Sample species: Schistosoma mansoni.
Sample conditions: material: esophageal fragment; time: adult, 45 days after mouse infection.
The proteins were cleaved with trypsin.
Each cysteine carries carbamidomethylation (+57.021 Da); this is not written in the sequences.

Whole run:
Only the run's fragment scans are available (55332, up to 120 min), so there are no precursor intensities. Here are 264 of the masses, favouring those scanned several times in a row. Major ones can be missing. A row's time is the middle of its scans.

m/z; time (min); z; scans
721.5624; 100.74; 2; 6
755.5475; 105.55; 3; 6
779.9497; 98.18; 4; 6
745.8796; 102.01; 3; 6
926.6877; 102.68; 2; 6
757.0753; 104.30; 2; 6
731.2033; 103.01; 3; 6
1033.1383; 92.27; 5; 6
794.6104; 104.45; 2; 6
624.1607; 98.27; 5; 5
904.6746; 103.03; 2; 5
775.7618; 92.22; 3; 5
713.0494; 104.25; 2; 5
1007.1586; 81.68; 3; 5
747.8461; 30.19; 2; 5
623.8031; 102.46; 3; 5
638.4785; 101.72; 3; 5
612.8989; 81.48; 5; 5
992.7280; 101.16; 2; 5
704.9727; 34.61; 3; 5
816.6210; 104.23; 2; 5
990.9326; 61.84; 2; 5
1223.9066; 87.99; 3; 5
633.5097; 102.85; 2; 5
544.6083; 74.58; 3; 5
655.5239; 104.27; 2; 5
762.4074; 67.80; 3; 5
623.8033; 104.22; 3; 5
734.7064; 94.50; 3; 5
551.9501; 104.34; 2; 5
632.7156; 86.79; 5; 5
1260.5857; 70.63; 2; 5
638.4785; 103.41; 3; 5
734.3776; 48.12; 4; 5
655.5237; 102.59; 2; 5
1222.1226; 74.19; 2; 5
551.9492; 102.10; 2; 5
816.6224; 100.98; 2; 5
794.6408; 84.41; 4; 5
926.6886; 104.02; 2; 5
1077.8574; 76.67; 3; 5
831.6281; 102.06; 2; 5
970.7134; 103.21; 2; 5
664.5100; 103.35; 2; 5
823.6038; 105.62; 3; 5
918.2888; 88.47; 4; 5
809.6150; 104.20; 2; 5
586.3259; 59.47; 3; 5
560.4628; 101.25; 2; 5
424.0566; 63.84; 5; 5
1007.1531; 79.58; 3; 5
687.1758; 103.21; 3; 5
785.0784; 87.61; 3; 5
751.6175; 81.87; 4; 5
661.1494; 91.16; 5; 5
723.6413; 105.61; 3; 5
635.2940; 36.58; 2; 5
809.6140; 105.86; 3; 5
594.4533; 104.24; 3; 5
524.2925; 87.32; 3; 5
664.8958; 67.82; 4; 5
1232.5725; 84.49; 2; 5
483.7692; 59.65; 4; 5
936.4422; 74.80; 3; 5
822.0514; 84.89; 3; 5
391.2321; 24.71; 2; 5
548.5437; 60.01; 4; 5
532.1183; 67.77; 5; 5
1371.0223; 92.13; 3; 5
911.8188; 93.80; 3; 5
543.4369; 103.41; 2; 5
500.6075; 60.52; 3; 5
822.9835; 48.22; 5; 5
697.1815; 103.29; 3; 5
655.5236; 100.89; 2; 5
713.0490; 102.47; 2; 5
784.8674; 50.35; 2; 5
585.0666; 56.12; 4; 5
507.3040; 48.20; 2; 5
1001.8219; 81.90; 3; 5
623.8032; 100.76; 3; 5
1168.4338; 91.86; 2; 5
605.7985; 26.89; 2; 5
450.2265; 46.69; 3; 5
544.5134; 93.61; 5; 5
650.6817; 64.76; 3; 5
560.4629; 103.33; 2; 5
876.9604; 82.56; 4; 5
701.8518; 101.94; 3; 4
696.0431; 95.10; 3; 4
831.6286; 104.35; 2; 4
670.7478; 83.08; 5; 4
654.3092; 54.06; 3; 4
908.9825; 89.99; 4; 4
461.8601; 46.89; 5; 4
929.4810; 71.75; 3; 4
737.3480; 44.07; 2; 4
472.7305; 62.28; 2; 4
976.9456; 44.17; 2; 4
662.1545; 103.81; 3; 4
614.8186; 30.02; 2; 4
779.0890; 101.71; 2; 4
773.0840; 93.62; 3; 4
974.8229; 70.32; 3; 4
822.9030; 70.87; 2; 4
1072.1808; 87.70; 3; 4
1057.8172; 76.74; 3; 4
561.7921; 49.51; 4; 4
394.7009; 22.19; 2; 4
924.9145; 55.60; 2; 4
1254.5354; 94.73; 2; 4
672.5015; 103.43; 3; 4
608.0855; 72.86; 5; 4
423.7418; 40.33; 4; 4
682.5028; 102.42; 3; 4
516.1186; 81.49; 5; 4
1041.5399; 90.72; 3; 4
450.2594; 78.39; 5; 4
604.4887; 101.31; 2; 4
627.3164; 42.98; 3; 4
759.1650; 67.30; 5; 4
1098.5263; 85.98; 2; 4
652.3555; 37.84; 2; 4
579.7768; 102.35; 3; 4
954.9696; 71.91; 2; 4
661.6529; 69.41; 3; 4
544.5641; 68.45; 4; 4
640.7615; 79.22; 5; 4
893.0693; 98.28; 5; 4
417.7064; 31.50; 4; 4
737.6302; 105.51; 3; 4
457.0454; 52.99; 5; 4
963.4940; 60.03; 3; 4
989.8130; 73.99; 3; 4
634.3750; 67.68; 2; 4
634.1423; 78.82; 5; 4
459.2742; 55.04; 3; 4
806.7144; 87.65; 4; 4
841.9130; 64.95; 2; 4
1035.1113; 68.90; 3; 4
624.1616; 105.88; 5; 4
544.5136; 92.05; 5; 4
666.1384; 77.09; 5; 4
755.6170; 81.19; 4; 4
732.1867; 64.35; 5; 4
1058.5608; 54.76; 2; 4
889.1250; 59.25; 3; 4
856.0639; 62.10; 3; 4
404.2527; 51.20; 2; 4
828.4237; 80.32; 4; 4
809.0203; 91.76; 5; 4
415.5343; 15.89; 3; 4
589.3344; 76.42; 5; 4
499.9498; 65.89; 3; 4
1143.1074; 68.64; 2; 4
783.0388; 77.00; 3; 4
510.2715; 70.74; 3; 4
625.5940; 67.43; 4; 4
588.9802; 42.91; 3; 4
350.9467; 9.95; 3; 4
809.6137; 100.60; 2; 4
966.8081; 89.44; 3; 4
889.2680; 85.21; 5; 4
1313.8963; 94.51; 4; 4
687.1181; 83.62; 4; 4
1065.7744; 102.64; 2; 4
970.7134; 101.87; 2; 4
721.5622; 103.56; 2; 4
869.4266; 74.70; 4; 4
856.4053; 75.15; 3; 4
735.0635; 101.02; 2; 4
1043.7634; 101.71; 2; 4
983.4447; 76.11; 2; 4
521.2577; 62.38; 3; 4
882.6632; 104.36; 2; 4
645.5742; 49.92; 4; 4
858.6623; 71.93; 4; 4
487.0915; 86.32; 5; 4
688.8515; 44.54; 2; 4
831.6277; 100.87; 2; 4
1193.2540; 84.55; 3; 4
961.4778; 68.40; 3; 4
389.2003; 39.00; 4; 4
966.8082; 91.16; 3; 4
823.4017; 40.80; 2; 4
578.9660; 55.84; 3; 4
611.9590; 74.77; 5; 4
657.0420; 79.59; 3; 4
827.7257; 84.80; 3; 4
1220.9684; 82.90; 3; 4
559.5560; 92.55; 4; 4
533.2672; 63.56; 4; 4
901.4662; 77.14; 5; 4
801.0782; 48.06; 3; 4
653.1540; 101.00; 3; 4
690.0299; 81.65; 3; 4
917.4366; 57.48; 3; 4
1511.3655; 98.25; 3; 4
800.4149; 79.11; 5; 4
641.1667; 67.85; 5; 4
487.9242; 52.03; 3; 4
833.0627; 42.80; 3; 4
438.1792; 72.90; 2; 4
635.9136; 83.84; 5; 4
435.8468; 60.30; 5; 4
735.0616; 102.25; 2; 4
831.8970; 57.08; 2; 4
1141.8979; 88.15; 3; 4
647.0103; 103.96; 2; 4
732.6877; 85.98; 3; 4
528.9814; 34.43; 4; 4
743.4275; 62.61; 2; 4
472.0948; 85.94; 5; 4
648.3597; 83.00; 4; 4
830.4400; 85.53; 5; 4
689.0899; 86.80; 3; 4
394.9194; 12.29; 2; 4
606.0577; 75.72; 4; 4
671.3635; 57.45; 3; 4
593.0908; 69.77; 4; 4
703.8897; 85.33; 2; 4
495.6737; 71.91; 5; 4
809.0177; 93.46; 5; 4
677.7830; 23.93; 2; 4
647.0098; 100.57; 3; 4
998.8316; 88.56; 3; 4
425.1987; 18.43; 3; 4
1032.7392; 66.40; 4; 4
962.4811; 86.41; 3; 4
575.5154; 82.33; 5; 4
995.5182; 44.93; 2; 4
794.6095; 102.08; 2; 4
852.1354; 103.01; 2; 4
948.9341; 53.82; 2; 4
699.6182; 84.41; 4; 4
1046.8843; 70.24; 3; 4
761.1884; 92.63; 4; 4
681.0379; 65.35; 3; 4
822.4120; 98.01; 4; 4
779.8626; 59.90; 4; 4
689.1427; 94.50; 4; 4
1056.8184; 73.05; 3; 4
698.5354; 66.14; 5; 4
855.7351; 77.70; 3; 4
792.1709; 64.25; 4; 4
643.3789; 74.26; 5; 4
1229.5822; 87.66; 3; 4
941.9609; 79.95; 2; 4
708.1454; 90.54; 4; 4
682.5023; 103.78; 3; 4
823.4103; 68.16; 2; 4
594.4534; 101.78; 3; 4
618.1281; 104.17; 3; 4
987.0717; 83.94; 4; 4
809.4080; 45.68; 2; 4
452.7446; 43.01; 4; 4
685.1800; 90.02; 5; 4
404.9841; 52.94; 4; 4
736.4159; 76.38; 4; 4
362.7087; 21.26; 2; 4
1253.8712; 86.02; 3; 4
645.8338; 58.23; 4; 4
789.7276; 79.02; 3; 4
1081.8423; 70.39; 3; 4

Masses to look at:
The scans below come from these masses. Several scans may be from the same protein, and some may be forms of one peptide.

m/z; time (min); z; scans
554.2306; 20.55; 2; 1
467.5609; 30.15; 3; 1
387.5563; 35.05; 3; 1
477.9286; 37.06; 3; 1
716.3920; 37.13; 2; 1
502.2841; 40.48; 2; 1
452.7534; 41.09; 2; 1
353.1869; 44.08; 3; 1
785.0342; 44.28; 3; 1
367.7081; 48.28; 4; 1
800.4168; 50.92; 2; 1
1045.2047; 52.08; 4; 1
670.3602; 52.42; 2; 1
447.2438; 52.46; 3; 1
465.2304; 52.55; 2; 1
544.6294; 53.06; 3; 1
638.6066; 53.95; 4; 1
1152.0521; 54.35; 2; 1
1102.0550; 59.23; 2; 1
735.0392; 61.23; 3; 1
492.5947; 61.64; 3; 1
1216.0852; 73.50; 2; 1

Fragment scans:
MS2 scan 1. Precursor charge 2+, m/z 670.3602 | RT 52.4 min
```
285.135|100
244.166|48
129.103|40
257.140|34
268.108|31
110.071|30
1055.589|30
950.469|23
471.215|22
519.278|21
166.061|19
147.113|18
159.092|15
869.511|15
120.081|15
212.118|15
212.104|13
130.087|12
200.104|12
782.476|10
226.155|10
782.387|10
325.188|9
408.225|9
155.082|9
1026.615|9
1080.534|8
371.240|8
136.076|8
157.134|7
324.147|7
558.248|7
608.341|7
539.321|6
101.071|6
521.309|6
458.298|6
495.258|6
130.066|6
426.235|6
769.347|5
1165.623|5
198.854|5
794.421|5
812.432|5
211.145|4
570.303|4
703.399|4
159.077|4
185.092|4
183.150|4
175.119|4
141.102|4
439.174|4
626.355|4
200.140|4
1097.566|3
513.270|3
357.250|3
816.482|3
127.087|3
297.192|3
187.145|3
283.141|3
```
Peaks accounted for: 285.135 b_2; 244.166 y_2; 129.103 y_1-H2O; 257.140 a_2; 110.071 immonium H; 1055.589 y_9; 471.215 b_3; 147.113 y_1; 159.092 immonium W; 869.511 y_8; 120.081 immonium F; 212.104 PN internal; 130.087 y_1-NH3; 782.476 y_7; 226.155 y_2-H2O; 325.188 PNI internal; 324.147 HW internal; 558.248 b_4; 539.321 PNITL internal; 458.298 y_4; 426.235 PNIT internal; 769.347 b_6; 211.145 LP internal; 185.092 SP internal; 183.150 LP-CO internal; 357.250 y_3
Assignment: FHWSPNITLPK (0.99)
Likely co-fragmented peptide: GAAIAEDGLGKPIIALPSSTK, 3+, precursor 670.38. Ions: 200.104 b_3; 513.270 b_6; 519.278 y_5; 703.399 y_7; 816.482 y_8; 1026.615 y_10

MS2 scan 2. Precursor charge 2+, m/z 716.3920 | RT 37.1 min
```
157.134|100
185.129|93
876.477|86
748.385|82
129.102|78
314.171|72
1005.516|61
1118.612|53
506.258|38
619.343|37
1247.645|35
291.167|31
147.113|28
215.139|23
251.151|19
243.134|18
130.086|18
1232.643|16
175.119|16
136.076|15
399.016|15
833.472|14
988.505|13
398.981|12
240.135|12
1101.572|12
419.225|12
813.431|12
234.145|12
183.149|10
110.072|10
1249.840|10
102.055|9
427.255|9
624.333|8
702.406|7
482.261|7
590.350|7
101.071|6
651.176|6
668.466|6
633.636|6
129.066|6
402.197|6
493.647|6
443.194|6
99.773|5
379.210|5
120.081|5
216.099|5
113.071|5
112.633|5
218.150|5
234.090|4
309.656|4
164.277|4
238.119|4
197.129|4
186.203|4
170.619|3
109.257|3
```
Peaks accounted for: 157.134 a_2; 185.129 b_2; 876.477 y_8; 748.385 y_7; 129.102 y_1-H2O; 314.171 b_3; 1005.516 y_9; 1118.612 y_10; 506.258 y_5; 619.343 y_6; 1247.645 y_11; 291.167 y_3; 147.113 y_1; 215.139 LE-CO internal; 243.134 LE internal; 130.086 y_1-NH3; 988.505 y_9-NH3; 1101.572 y_10-NH3; 419.225 y_4; 813.431 b_7; 234.145 y_2; 102.055 immonium E; 427.255 b_4; 624.333 y_11++; 101.071 immonium Q; 402.197 y_4-NH3; 216.099 SQ internal
Assignment: ALELEKEISQGSK (0.99)

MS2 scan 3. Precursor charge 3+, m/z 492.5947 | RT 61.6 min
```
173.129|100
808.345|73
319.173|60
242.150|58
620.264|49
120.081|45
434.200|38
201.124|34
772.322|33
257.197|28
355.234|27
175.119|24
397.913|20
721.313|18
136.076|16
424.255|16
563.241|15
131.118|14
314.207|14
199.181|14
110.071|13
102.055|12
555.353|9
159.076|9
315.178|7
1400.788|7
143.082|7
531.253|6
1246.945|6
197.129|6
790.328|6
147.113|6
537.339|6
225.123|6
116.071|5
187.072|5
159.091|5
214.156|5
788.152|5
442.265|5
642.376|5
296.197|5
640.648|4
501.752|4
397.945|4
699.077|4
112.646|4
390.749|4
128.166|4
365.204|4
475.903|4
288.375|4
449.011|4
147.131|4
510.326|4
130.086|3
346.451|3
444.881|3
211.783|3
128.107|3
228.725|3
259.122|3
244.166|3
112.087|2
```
Peaks accounted for: 173.129 a_2; 808.345 y_8; 319.173 y_3; 242.150 LQ internal; 620.264 y_6; 434.200 y_4; 201.124 b_2; 355.234 ILQ internal; 175.119 y_1; 721.313 y_7; 424.255 b_4-H2O; 563.241 y_5; 314.207 b_3; 102.055 immonium E; 555.353 b_5; 159.076 TG internal; 790.328 y_8-H2O; 537.339 b_5-H2O; 187.072 GE internal; 214.156 LQ-CO internal; 442.265 b_4; 296.197 b_3-H2O; 112.087 immonium R-NH3
Assignment: SILQLISTGEDGSR (0.99)

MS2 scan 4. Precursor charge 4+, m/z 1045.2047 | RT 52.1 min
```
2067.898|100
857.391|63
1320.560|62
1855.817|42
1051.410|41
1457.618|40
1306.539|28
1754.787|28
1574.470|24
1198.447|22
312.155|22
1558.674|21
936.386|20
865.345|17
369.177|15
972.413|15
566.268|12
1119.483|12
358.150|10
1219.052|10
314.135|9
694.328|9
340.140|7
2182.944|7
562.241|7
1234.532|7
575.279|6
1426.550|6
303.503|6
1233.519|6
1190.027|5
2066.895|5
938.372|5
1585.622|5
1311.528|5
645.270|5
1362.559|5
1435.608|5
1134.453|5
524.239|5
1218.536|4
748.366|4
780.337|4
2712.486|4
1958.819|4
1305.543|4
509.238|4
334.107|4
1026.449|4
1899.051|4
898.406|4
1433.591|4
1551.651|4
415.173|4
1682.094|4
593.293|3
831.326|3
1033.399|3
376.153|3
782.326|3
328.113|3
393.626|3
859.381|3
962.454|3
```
Peaks accounted for: 2067.898 y_18; 857.391 y_7; 1320.560 y_11; 1855.817 y_16; 1051.410 b_10; 1457.618 y_12; 1754.787 y_15; 1198.447 b_11; 312.155 PVD internal; 1558.674 y_13; 936.386 b_9; 865.345 b_8; 369.177 GPVD internal; 972.413 y_8; 566.268 y_5; 1119.483 y_9; 358.150 b_3; 314.135 PDT internal; 694.328 y_6; 340.140 b_3-H2O; 2182.944 y_19; 562.241 b_5; 1234.532 y_10 13C; 1426.550 b_13; 1233.519 y_10; 1190.027 y_21++; 1311.528 b_12; 645.270 b_6-H2O; 1362.559 b_13-CH4SO; 1134.453 b_11-CH4SO; 1218.536 y_22++; 509.238 y_4; 334.107 ADM[Oxidation] internal; 1433.591 b_14-CH4SO; 415.173 b_4; 1033.399 b_10-H2O; 376.153 DM[Oxidation]L internal; 328.113 DPD internal
Assignment: GYHGFTSDADM[Oxidation]LDASGTGPVDPDTPVTHSNFDYQGGNYR (0.99)

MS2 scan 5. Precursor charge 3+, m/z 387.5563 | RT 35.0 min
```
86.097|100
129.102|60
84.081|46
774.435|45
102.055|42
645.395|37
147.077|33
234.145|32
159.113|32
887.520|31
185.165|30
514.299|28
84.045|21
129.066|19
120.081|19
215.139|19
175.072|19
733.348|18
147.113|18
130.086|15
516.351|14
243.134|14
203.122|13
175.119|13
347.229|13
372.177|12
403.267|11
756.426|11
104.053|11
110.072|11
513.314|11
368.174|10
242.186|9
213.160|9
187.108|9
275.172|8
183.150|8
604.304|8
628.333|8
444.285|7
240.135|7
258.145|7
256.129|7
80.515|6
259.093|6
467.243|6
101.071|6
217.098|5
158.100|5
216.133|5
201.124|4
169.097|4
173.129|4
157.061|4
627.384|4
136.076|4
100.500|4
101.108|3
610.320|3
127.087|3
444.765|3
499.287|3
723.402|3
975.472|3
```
Peaks accounted for: 86.097 immonium L/I; 129.102 y_1-H2O; 84.081 immonium K-NH3; 774.435 y_6; 102.055 immonium E; 645.395 y_5; 147.077 a_2; 887.520 y_7; 84.045 immonium E-H2O; 175.072 b_2; 147.113 y_1; 130.086 y_1-NH3; 516.351 y_4; 372.177 LEE internal; 403.267 y_3; 756.426 y_6-H2O; 275.172 y_2; 258.145 y_2-NH3; 256.129 b_3-H2O; 101.071 immonium Q; 157.061 b_2-H2O; 627.384 y_5-H2O; 101.108 immonium K; 499.287 ELKQ internal
Assignment: SSVLEELKQK (0.99)

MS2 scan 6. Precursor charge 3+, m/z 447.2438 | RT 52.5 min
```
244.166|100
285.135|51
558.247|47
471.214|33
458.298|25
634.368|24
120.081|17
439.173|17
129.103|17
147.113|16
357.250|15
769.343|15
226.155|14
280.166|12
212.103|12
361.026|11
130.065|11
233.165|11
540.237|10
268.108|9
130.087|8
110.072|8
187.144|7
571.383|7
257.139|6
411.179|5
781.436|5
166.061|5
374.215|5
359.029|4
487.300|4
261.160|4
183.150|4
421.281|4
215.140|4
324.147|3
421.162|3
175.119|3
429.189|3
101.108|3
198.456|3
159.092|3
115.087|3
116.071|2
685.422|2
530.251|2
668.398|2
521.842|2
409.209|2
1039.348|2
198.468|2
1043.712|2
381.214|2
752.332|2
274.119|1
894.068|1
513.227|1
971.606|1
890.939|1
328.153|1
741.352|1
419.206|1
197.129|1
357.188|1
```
Same neutral mass as scan 1, at another charge and at about the same time. Shared peaks include scan 1's b_2, b_3, b_4, b_6, y_1, y_2, y_3 and y_4.
Peaks accounted for: 244.166 y_2; 285.135 b_2; 558.247 b_4; 471.214 b_3; 458.298 y_4; 120.081 immonium F; 129.103 y_1-H2O; 147.113 y_1; 357.250 y_3; 769.343 b_6; 226.155 y_2-H2O; 212.103 PN internal; 540.237 b_4-H2O; 130.087 y_1-NH3; 110.072 immonium H; 187.144 IT-CO internal; 571.383 y_5; 257.139 a_2; 411.179 HWS internal; 215.140 IT internal; 324.147 HW internal; 101.108 immonium K; 159.092 immonium W; 685.422 y_6; 530.251 a_4; 668.398 y_6-NH3; 274.119 WS internal; 328.153 b_5++; 741.352 a_6; 197.129 IT-H2O internal
Assignment: FHWSPNITLPK (0.99)

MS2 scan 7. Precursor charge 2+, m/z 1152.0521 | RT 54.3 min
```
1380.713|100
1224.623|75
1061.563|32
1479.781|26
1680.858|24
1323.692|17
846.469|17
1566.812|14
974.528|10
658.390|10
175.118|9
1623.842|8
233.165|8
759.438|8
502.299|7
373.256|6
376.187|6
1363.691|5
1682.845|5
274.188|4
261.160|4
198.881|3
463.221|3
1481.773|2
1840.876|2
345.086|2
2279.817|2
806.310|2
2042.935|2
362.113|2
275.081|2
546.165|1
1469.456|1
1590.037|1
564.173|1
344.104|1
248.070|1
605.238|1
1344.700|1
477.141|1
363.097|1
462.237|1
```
Peaks accounted for: 1380.713 y_13; 1224.623 y_11; 1061.563 y_10; 1479.781 y_14; 1680.858 y_17; 1323.692 y_12; 846.469 y_8; 1566.812 y_15; 974.528 y_9; 658.390 y_6; 175.118 y_1; 1623.842 y_16; 233.165 a_2; 759.438 y_7; 502.299 y_4; 373.256 y_3; 376.187 b_3; 1363.691 y_13-NH3; 274.188 y_2; 261.160 b_2; 463.221 b_4; 1840.876 y_18; 345.086 DSC-H2O internal; 806.310 b_8-H2O; 2042.935 y_20; 362.113 SCGG internal; 275.081 CGG internal; 248.070 SC internal; 605.238 b_5-H2O; 363.097 DSC internal
Assignment: FLDSCGGSVGVYSQSTGVEVVR (0.99)

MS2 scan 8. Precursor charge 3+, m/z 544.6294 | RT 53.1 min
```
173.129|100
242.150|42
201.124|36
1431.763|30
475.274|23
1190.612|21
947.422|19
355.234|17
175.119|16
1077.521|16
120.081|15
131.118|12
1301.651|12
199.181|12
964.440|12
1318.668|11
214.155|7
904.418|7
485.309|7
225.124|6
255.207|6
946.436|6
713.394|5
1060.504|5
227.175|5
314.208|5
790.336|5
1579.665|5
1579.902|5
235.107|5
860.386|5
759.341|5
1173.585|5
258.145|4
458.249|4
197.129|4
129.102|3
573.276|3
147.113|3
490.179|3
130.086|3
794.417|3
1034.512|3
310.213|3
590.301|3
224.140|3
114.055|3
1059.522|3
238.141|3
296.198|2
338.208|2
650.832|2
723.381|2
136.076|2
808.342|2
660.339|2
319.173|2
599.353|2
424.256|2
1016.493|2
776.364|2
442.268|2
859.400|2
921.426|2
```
Against scan 3, the neutral mass is about 156.10 Da heavier. Recurring here: scan 3's b_2, b_3, b_4 and y_1. Moved by the same mass: scan 3's y_3 to 475.274 (y_4 here), y_4 to 590.301 (y_5 here), y_6 to 776.364 (y_7 here), y_8 to 964.440 (y_9 here).
Peaks accounted for: 173.129 a_2; 242.150 LQ internal; 201.124 b_2; 1431.763 y_13; 475.274 y_4; 1190.612 y_11; 947.422 y_9-NH3; 355.234 ILQ internal; 175.119 y_1; 1077.521 y_10; 1301.651 b_13; 199.181 IL-CO internal; 964.440 y_9; 1318.668 y_12; 214.155 LQ-CO internal; 946.436 y_9-H2O; 1060.504 y_10-NH3; 227.175 IL internal; 314.208 b_3; 860.386 y_8-NH3; 759.341 y_7-NH3; 1173.585 y_11-NH3; 458.249 y_4-NH3; 573.276 y_5-NH3; 590.301 y_5; 1059.522 y_10-H2O; 238.141 y_4++; 296.198 b_3-H2O; 650.832 y_12-H2O++; 424.256 b_4-H2O; 776.364 y_7; 442.268 b_4; 859.400 y_8-H2O
Assignment: SILQLISTGEDGSRR (0.99)

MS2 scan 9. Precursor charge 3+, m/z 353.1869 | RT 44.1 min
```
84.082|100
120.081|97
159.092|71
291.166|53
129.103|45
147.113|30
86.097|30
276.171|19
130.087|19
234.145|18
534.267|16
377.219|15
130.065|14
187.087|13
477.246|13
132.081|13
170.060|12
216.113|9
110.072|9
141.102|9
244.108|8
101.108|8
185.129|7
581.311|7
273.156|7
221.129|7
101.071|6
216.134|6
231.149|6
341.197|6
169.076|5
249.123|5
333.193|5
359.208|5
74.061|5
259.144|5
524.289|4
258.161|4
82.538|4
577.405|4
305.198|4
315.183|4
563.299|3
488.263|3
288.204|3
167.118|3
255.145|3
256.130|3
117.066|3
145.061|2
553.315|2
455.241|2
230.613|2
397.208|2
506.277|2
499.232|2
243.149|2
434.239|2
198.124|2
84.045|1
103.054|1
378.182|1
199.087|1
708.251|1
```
Peaks accounted for: 84.082 immonium K-NH3; 120.081 immonium F; 159.092 immonium W; 291.166 y_3; 129.103 y_1-H2O; 147.113 y_1; 276.171 b_2; 130.087 y_1-NH3; 234.145 y_2; 534.267 y_5; 377.219 b_3; 477.246 y_4; 216.113 GW-CO internal; 244.108 GW internal; 101.108 a_1; 581.311 b_5; 273.156 y_3-H2O; 221.129 FT-CO internal; 216.134 y_2-H2O; 249.123 FT internal; 359.208 b_3-H2O; 74.061 y_1++; 259.144 b_2-NH3; 524.289 b_4; 258.161 b_2-H2O; 563.299 b_5-H2O; 117.066 GS-CO internal; 145.061 GS internal; 553.315 a_5; 230.613 y_4-NH3++; 506.277 b_4-H2O
Assignment: KFTFGWGSK (0.99)

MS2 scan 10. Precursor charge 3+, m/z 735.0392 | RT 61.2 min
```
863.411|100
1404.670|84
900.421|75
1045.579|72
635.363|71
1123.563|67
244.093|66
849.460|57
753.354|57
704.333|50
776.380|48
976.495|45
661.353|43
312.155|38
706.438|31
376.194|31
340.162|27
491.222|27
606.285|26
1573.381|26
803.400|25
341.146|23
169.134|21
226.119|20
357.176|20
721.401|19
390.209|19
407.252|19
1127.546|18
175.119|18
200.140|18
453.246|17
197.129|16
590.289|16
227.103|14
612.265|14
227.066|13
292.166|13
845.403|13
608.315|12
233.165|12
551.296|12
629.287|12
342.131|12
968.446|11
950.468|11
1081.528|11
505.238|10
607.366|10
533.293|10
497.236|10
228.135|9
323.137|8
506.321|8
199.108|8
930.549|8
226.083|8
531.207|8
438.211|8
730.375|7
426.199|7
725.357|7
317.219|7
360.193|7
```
Peaks accounted for: 244.093 b_2; 661.353 y_7; 357.176 b_3; 612.265 b_6-NH3; 227.066 b_2-NH3; 845.403 y_9-NH3; 629.287 b_6; 968.446 b_9; 1081.528 b_10; 533.293 y_5; 497.236 b_5-H2O; 226.083 b_2-H2O; 730.375 y_14-H2O++; 426.199 b_4-H2O; 317.219 y_3
Assignment: DQLSANPQNIFLSNGASEAVK (0.90); else SGGVHLGLQPENIFFTDQSR as its M+1 isotope (0.05)
More than one peptide fits the precursor and some of the fragments.
Likely co-fragmented peptide: RLHVEVPVDPVYKPEDLFVNVDSNR, 4+, precursor 734.89. Ions: 175.119 y_1; 376.194 y_3; 407.252 b_3; 491.222 y_4; 506.321 b_4; 590.289 y_5; 635.363 b_5; 704.333 y_6; 803.400 y_7; 930.549 b_8; 950.468 y_8; 1045.579 b_9; 1404.670 y_12

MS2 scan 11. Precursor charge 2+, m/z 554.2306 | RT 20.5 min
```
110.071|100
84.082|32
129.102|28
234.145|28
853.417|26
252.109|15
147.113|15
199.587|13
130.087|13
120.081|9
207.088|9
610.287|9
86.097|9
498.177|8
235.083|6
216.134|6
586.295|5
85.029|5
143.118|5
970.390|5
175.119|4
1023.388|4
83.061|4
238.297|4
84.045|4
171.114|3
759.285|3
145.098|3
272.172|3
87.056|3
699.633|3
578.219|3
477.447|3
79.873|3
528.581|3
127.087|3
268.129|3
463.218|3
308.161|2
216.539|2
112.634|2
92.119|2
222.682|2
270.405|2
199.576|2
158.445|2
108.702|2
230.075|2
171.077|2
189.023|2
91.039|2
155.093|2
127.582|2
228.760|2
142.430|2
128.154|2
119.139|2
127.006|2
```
Peaks accounted for: 110.071 immonium H; 84.082 immonium K-NH3; 129.102 y_1-H2O; 234.145 y_2; 252.109 b_2; 147.113 y_1; 130.087 y_1-NH3; 120.081 immonium F; 610.287 y_5; 498.177 b_4; 235.083 b_2-NH3; 216.134 y_2-H2O; 970.390 y_8; 759.285 b_6; 87.056 immonium N; 463.218 y_4
Assignment: HNMDFNDSK (0.99)

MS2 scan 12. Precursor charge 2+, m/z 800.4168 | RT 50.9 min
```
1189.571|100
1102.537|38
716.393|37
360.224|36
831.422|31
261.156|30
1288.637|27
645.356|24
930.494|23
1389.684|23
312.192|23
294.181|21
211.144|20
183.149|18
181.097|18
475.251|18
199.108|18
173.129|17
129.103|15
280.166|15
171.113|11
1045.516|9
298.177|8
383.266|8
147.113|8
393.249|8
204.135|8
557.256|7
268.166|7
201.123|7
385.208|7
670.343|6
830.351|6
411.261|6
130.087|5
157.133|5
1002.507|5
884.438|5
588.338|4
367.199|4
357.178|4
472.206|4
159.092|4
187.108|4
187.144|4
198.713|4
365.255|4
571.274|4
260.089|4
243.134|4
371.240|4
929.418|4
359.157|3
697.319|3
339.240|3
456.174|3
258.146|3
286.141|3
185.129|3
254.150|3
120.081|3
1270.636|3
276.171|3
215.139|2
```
Peaks accounted for: 1189.571 y_13; 1102.537 y_12; 716.393 y_8; 360.224 y_4; 831.422 y_9; 261.156 y_3; 1288.637 y_14; 645.356 y_7; 930.494 y_10; 1389.684 y_15; 312.192 b_3; 294.181 b_3-H2O; 211.144 b_2; 183.149 a_2; 181.097 PT-H2O internal; 475.251 y_5; 199.108 PT internal; 173.129 TV-CO internal; 129.103 y_1-H2O; 280.166 PTV-H2O internal; 171.113 GL internal; 1045.516 y_11; 298.177 PTV internal; 383.266 a_4; 147.113 y_1; 393.249 b_4-H2O; 204.135 y_2; 557.256 PTVSGD internal; 201.123 TV internal; 385.208 PTVS internal; 670.343 b_7; 411.261 b_4; 130.087 y_1-NH3; 884.438 b_9; 588.338 y_6; 357.178 DAGL internal; 187.108 y_2-NH3; 260.089 SGD internal; 359.157 VSGD internal; 286.141 VDA internal; 1270.636 y_14-H2O
Assignment: LPTVSGDVDAGLDVGGK (0.99)

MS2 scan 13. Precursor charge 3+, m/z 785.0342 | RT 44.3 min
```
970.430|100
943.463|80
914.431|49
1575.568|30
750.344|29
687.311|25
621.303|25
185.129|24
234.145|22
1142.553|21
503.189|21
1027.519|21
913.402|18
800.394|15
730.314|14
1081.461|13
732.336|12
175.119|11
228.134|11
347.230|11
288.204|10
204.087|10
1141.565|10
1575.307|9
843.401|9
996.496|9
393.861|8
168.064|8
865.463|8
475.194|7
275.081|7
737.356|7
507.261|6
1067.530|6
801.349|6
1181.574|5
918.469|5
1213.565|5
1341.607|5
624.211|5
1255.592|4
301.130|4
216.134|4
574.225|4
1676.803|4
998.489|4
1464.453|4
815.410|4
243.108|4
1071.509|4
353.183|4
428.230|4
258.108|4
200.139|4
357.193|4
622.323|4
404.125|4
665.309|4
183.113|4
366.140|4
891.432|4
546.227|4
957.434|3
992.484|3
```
Peaks accounted for: 970.430 y_8; 914.431 b_8; 750.344 y_6; 687.311 b_6; 621.303 y_5; 185.129 b_2; 234.145 y_2; 503.189 SDYH internal; 1027.519 b_9; 913.402 y_7; 800.394 b_7; 1081.461 y_9-NH3; 732.336 y_6-H2O; 228.134 IN internal; 347.230 y_3; 1141.565 b_10; 475.194 NCIS internal; 275.081 NC internal; 507.261 y_4; 1255.592 b_11; 301.130 YH internal; 216.134 y_2-H2O; 243.108 NQ internal; 200.139 IN-CO internal; 404.125 ENC internal
Assignment: LASDYHININNQGYENCISK (0.99)

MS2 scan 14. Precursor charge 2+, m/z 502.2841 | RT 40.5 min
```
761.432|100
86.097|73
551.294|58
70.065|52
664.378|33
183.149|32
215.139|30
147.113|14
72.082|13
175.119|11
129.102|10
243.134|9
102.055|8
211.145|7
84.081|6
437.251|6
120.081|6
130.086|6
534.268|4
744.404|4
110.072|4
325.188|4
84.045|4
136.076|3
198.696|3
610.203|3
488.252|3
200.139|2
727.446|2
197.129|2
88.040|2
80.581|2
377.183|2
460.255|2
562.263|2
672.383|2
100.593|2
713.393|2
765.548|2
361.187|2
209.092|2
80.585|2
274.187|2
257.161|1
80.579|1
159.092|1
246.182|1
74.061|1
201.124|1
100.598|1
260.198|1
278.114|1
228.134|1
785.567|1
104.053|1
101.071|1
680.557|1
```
Peaks accounted for: 761.432 y_6; 86.097 immonium L/I; 551.294 y_4; 70.065 immonium P; 664.378 y_5; 183.149 PI-CO internal; 215.139 a_2; 72.082 immonium V; 175.119 y_1; 243.134 b_2; 102.055 immonium E; 211.145 PI internal; 437.251 y_3; 534.268 y_4-NH3; 744.404 y_6-NH3; 325.188 PIN internal; 84.045 immonium E-H2O; 136.076 immonium Y; 488.252 PINY internal; 200.139 IN-CO internal; 377.183 NYV internal; 274.187 y_2; 257.161 y_2-NH3; 278.114 NY internal; 228.134 IN internal
Assignment: LEPINYVR (0.99)

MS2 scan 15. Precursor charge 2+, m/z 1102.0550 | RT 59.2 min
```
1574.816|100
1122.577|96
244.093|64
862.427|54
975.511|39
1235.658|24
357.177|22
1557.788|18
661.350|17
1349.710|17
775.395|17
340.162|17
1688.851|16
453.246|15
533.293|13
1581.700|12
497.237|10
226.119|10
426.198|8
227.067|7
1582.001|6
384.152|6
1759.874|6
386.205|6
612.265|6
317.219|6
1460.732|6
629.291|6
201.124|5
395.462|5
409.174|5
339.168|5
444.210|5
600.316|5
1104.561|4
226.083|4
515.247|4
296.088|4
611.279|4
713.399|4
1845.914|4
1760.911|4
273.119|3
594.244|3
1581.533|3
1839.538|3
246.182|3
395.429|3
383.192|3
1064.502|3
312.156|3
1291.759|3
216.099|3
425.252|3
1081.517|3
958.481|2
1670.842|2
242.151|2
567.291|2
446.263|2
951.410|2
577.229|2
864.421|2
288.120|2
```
Same neutral mass as scan 10, at another charge, but 2 min earlier. Shared peaks include that scan's b_2, b_3, b_6, b_10, y_3, y_5 and y_7.
Peaks accounted for: 1574.816 y_15; 1122.577 y_11; 244.093 b_2; 862.427 y_9; 975.511 y_10; 1235.658 y_12; 357.177 b_3; 1557.788 y_15-NH3; 661.350 y_7; 1349.710 y_13; 775.395 y_8; 340.162 NPQ internal; 1688.851 y_16; 453.246 PQNI internal; 533.293 y_5; 497.237 b_5-H2O; 226.119 PQ internal; 426.198 b_4-H2O; 227.067 b_2-NH3; 1759.874 y_17; 386.205 LSAN internal; 612.265 b_6-NH3; 317.219 y_3; 1460.732 y_14-NH3; 629.291 b_6; 201.124 LS internal; 339.168 b_3-H2O; 444.210 b_4; 600.316 PQNIF internal; 1104.561 y_11-H2O; 226.083 b_2-H2O; 515.247 b_5; 611.279 b_6-H2O; 713.399 PQNIFL internal; 273.119 SAN internal; 246.182 y_2; 1064.502 b_10-NH3; 216.099 a_2; 1081.517 b_10; 958.481 y_10-NH3; 242.151 QL internal; 446.263 y_4; 951.410 b_9-NH3; 288.120 ASE internal
Assignment: DQLSANPQNIFLSNGASEAVK (0.99)

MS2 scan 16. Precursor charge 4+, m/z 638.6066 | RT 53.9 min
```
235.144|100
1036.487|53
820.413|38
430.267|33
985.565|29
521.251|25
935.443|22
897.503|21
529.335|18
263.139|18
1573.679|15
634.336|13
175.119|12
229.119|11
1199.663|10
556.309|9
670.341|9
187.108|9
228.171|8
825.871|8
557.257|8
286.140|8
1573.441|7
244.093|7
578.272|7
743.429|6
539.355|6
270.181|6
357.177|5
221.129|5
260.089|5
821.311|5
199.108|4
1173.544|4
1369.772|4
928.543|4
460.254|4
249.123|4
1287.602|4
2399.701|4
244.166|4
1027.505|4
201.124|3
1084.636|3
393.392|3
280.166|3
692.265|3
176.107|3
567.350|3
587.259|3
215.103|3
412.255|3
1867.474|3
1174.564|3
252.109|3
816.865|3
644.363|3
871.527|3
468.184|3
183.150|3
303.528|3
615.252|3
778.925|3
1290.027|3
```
Peaks accounted for: 430.267 y_4; 985.565 y_10; 897.503 b_9; 529.335 y_5; 1199.663 y_12; 556.309 b_11++; 228.171 b_2; 557.257 PTVSGD internal; 286.140 VDA internal; 244.093 DAG internal; 743.429 y_7; 539.355 b_5; 270.181 b_5++; 357.177 DAGL internal; 260.089 SGD internal; 1369.772 y_14; 928.543 y_9; 1084.636 y_11; 412.255 y_4-H2O; 644.363 y_6; 871.527 y_8
Assignment: VKLPTVSGDVDAGLDVGGKVDVPSVK (0.99)
Likely co-fragmented peptide: YVFTDGGHTDWISCVR, 3+, precursor 638.29. Ions: 175.119 y_1; 263.139 b_2; 521.251 y_4; 634.336 y_5; 820.413 y_6; 935.443 y_7; 1036.487 y_8; 1173.544 y_9

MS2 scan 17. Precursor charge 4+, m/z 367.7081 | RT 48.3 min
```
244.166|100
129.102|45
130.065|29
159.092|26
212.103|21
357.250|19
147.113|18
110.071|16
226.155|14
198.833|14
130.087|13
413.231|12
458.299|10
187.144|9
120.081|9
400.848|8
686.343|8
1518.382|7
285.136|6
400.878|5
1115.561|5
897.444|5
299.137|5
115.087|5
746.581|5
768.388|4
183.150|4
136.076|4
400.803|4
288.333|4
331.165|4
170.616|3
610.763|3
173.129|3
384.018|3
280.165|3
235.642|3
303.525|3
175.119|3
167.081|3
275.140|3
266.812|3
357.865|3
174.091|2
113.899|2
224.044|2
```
Against scan 6, this peptide measures about 128.09 Da heavier. Recurring here: scan 6's y_1, y_2, y_3 and y_4. Shifted by that mass: scan 6's b_2 to 413.231 (b_3 here), b_4 to 686.343 (b_5 here), b_6 to 897.444 (b_7 here).
Peaks accounted for: 244.166 y_2; 129.102 y_1-H2O; 159.092 immonium W; 212.103 PN internal; 357.250 y_3; 147.113 y_1; 110.071 immonium H; 226.155 y_2-H2O; 130.087 y_1-NH3; 413.231 b_3; 458.299 y_4; 120.081 immonium F; 686.343 b_5; 285.136 FH internal; 897.444 b_7; 299.137 SPN internal; 170.616 y_3-NH3++
Assignment: KFHWSPNITLPK (0.99)

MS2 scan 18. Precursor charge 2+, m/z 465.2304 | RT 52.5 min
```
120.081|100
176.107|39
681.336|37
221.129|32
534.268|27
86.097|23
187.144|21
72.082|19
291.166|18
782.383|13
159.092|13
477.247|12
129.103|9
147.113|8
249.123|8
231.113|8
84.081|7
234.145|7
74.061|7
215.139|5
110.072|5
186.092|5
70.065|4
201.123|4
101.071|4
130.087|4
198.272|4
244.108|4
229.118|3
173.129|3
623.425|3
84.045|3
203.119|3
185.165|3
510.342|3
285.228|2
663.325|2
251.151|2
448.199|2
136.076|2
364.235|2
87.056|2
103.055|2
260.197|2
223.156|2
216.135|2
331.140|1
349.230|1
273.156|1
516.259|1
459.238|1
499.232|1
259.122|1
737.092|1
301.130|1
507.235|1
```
Compared with scan 9, this peptide measures about 128.09 Da lighter. Shared peaks include that scan's y_1, y_2, y_3, y_4 and y_5. Shifted by that mass: scan 9's b_3 to 249.123 (b_2 here).
Peaks accounted for: 120.081 immonium F; 681.336 y_6; 221.129 a_2; 534.268 y_5; 291.166 y_3; 782.383 y_7; 159.092 immonium W; 477.247 y_4; 129.103 y_1-H2O; 147.113 y_1; 249.123 b_2; 231.113 b_2-H2O; 84.081 immonium K-NH3; 234.145 y_2; 74.061 immonium T; 130.087 y_1-NH3; 244.108 GW internal; 663.325 y_6-H2O; 448.199 FGWG internal; 216.135 y_2-H2O; 331.140 WGS internal; 273.156 y_3-H2O; 516.259 y_5-H2O; 459.238 y_4-H2O; 259.122 y_5-NH3++; 301.130 GWG internal
Assignment: FTFGWGSK (0.99)

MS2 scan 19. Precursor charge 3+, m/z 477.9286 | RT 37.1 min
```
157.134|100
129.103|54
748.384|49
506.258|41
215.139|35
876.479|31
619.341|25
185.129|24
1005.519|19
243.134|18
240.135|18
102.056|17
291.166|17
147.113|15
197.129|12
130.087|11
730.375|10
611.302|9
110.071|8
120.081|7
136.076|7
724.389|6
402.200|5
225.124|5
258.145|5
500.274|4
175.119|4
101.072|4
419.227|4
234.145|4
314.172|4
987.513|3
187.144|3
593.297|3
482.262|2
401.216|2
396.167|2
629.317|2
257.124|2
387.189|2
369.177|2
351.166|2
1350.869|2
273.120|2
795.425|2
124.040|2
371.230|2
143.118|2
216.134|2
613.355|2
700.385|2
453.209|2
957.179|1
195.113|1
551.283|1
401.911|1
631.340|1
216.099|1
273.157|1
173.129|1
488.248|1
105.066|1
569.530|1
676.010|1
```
The same neutral mass as scan 2, at another charge and at about the same time. The peaks in common include scan 2's y_2, y_3, y_4, y_5, y_6, y_7, y_8 and y_9.
Peaks accounted for: 157.134 a_2; 129.103 y_1-H2O; 748.384 y_7; 506.258 y_5; 215.139 LE-CO internal; 876.479 y_8; 619.341 y_6; 185.129 b_2; 1005.519 y_9; 243.134 LE internal; 240.135 EK-H2O internal; 102.056 immonium E; 291.166 y_3; 147.113 y_1; 130.087 y_1-NH3; 730.375 y_7-H2O; 402.200 y_4-NH3; 225.124 LE-H2O internal; 258.145 EK internal; 500.274 ELEK internal; 101.072 immonium Q; 419.227 y_4; 234.145 y_2; 314.172 b_3; 987.513 y_9-H2O; 401.216 y_4-H2O; 387.189 EKE internal; 369.177 EKE-H2O internal; 273.120 SQG internal; 795.425 b_7-H2O; 371.230 LEK internal; 216.134 y_2-H2O; 216.099 SQ internal; 273.157 y_3-H2O; 488.248 y_5-H2O
Assignment: ALELEKEISQGSK (0.99)

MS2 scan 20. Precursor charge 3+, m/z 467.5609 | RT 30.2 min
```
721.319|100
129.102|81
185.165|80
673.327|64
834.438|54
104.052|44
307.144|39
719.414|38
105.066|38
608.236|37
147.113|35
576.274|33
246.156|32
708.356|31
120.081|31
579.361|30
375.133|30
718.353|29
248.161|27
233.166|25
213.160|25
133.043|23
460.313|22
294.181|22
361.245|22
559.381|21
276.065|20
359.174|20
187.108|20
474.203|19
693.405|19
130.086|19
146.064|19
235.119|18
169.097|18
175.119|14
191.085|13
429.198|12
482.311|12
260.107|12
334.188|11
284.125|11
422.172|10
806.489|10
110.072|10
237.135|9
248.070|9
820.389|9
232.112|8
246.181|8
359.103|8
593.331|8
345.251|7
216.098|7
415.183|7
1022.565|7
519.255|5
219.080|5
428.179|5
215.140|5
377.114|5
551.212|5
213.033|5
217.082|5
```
Peaks accounted for: 129.102 y_1-H2O; 104.052 immonium M; 147.113 y_1; 579.361 y_5; 133.043 immonium C(cam); 693.405 y_6; 130.086 y_1-NH3; 191.085 a_2; 482.311 y_4; 806.489 y_7; 110.072 immonium H; 246.181 y_2; 345.251 y_3; 1022.565 y_9; 219.080 b_2
Assignment: MSCDTINPHVVK (0.99)
Likely co-fragmented peptide: VDCVVITK, 2+, precursor 467.26. Ions: 248.161 y_2; 361.245 y_3; 375.133 b_3; 460.313 y_4; 474.203 b_4; 559.381 y_5; 719.414 y_6; 834.438 y_7

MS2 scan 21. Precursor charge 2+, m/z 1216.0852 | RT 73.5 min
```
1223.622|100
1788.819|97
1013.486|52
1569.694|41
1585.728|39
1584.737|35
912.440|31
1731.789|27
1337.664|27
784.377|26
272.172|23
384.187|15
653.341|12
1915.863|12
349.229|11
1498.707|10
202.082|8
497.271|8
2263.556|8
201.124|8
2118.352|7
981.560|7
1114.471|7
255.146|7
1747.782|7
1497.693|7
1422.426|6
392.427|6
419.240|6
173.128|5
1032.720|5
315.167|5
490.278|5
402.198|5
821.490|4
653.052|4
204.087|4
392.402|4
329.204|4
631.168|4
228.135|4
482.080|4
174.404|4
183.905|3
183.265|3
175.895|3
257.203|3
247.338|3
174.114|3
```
Peaks accounted for: 1223.622 y_11; 1788.819 y_16; 1013.486 y_9; 1585.728 y_14 13C; 1584.737 y_14; 912.440 y_8; 1731.789 y_15; 1337.664 y_12; 784.377 y_6; 272.172 y_2; 384.187 b_4-H2O; 653.341 y_5; 1498.707 y_13 13C; 202.082 NS internal; 497.271 b_5-H2O; 201.124 b_2; 255.146 y_2-NH3; 1497.693 y_13; 419.240 y_3; 173.128 a_2; 315.167 b_3; 490.278 y_4; 402.198 b_4; 228.135 LN internal
Assignment: SLNSLQGFSCNPITGAMYAFPR (0.99)

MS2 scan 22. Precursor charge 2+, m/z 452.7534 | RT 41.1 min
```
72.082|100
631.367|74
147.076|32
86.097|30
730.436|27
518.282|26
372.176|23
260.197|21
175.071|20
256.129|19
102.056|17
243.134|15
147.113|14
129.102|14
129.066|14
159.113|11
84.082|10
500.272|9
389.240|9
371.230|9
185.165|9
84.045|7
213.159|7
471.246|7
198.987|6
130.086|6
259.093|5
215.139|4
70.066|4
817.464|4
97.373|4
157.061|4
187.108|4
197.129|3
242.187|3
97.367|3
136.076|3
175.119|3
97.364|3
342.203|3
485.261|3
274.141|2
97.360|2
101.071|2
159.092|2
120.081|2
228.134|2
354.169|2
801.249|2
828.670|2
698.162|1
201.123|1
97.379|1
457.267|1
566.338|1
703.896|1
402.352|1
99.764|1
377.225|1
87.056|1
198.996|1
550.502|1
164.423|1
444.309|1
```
Compared with scan 5, this peptide measures about 256.15 Da lighter. Shared peaks include scan 5's b_2 and y_1. Shifted by that mass: that scan's y_4 to 260.197 (y_2 here), y_5 to 389.240 (y_3 here), y_6 to 518.282 (y_4 here), y_7 to 631.367 (y_5 here).
Peaks accounted for: 72.082 immonium V; 631.367 y_5; 147.076 a_2; 86.097 immonium L/I; 730.436 y_6; 518.282 y_4; 372.176 LEE internal; 260.197 y_2; 175.071 b_2; 256.129 b_3-H2O; 102.056 immonium E; 243.134 LE internal; 147.113 y_1; 129.102 y_1-H2O; 159.113 SV-CO internal; 84.082 immonium K-NH3; 500.272 y_4-H2O; 389.240 y_3; 371.230 y_3-H2O; 185.165 VL-CO internal; 84.045 immonium E-H2O; 213.159 VL internal; 471.246 VLEE internal; 130.086 y_1-NH3; 259.093 EE internal; 215.139 LE-CO internal; 817.464 y_7; 157.061 b_2-H2O; 187.108 SV internal; 242.187 y_2-H2O; 342.203 VLE internal; 485.261 LEEL internal; 274.141 b_3; 354.169 LEE-H2O internal
Assignment: SSVLEELK (0.99)

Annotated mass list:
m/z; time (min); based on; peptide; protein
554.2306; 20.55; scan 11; HNMDFNDSK; Neuroblast differentiation-associated protein AHNAK (A0A913KUR9)
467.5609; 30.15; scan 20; MSCDTINPHVVK; alanine transaminase (A0A3Q0KLR5)
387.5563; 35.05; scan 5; SSVLEELKQK; alanine transaminase (A0A3Q0KLR5)
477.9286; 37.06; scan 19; ALELEKEISQGSK; alanine transaminase (A0A3Q0KLR5)
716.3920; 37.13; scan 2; ALELEKEISQGSK; alanine transaminase (A0A3Q0KLR5)
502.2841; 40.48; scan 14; LEPINYVR; MARVEL domain-containing protein (A0A146MJ29)
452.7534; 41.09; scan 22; SSVLEELK; alanine transaminase (A0A3Q0KLR5)
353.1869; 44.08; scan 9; KFTFGWGSK; Neuroblast differentiation-associated protein AHNAK (A0A913KUR9)
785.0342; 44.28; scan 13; LASDYHININNQGYENCISK; Neuroblast differentiation-associated protein AHNAK (A0A913KUR9)
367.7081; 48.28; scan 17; KFHWSPNITLPK; Neuroblast differentiation-associated protein AHNAK (A0A913KUR9)
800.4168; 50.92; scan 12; LPTVSGDVDAGLDVGGK; Neuroblast differentiation-associated protein AHNAK (A0A913KUR9)
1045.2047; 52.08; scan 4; GYHGFTSDADM[Oxidation]LDASGTGPVDPDTPVTHSNFDYQGGNYR; MARVEL domain-containing protein (A0A146MJ29)
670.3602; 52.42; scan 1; FHWSPNITLPK; Neuroblast differentiation-associated protein AHNAK (A0A913KUR9)
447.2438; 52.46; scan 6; FHWSPNITLPK; Neuroblast differentiation-associated protein AHNAK (A0A913KUR9)
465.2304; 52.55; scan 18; FTFGWGSK; Neuroblast differentiation-associated protein AHNAK (A0A913KUR9)
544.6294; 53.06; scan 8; SILQLISTGEDGSRR; alanine transaminase (A0A3Q0KLR5)
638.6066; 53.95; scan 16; VKLPTVSGDVDAGLDVGGKVDVPSVK; Neuroblast differentiation-associated protein AHNAK (A0A913KUR9)
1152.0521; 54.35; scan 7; FLDSCGGSVGVYSQSTGVEVVR; alanine transaminase (A0A3Q0KLR5)
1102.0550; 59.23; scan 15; DQLSANPQNIFLSNGASEAVK; alanine transaminase (A0A3Q0KLR5)
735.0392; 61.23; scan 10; DQLSANPQNIFLSNGASEAVK; alanine transaminase (A0A3Q0KLR5)
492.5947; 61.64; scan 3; SILQLISTGEDGSR; alanine transaminase (A0A3Q0KLR5)
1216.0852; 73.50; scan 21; SLNSLQGFSCNPITGAMYAFPR; alanine transaminase (A0A3Q0KLR5)

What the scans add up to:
- Scans 1, 6, 9, 11, 12, 13, 16, 17 and 18: 8 peptides of Neuroblast differentiation-associated protein AHNAK (A0A913KUR9). These scans cover residues 166-174, 211-230, 440-448, 455-480 and 493-504 of its 1408 residues.
- Scans 2, 3, 5, 7, 8, 10, 15, 19, 20, 21 and 22: 9 peptides of alanine transaminase (A0A3Q0KLR5). These scans cover residues 1-12, 25-37, 91-112, 123-158, 359-368 and 375-396 of its 475 residues.
- Scans 4 and 14: 2 peptides of MARVEL domain-containing protein (c5980_g1_i1, A0A146MJ29). These scans cover residues 13-20 and 185-223 of its 240 residues.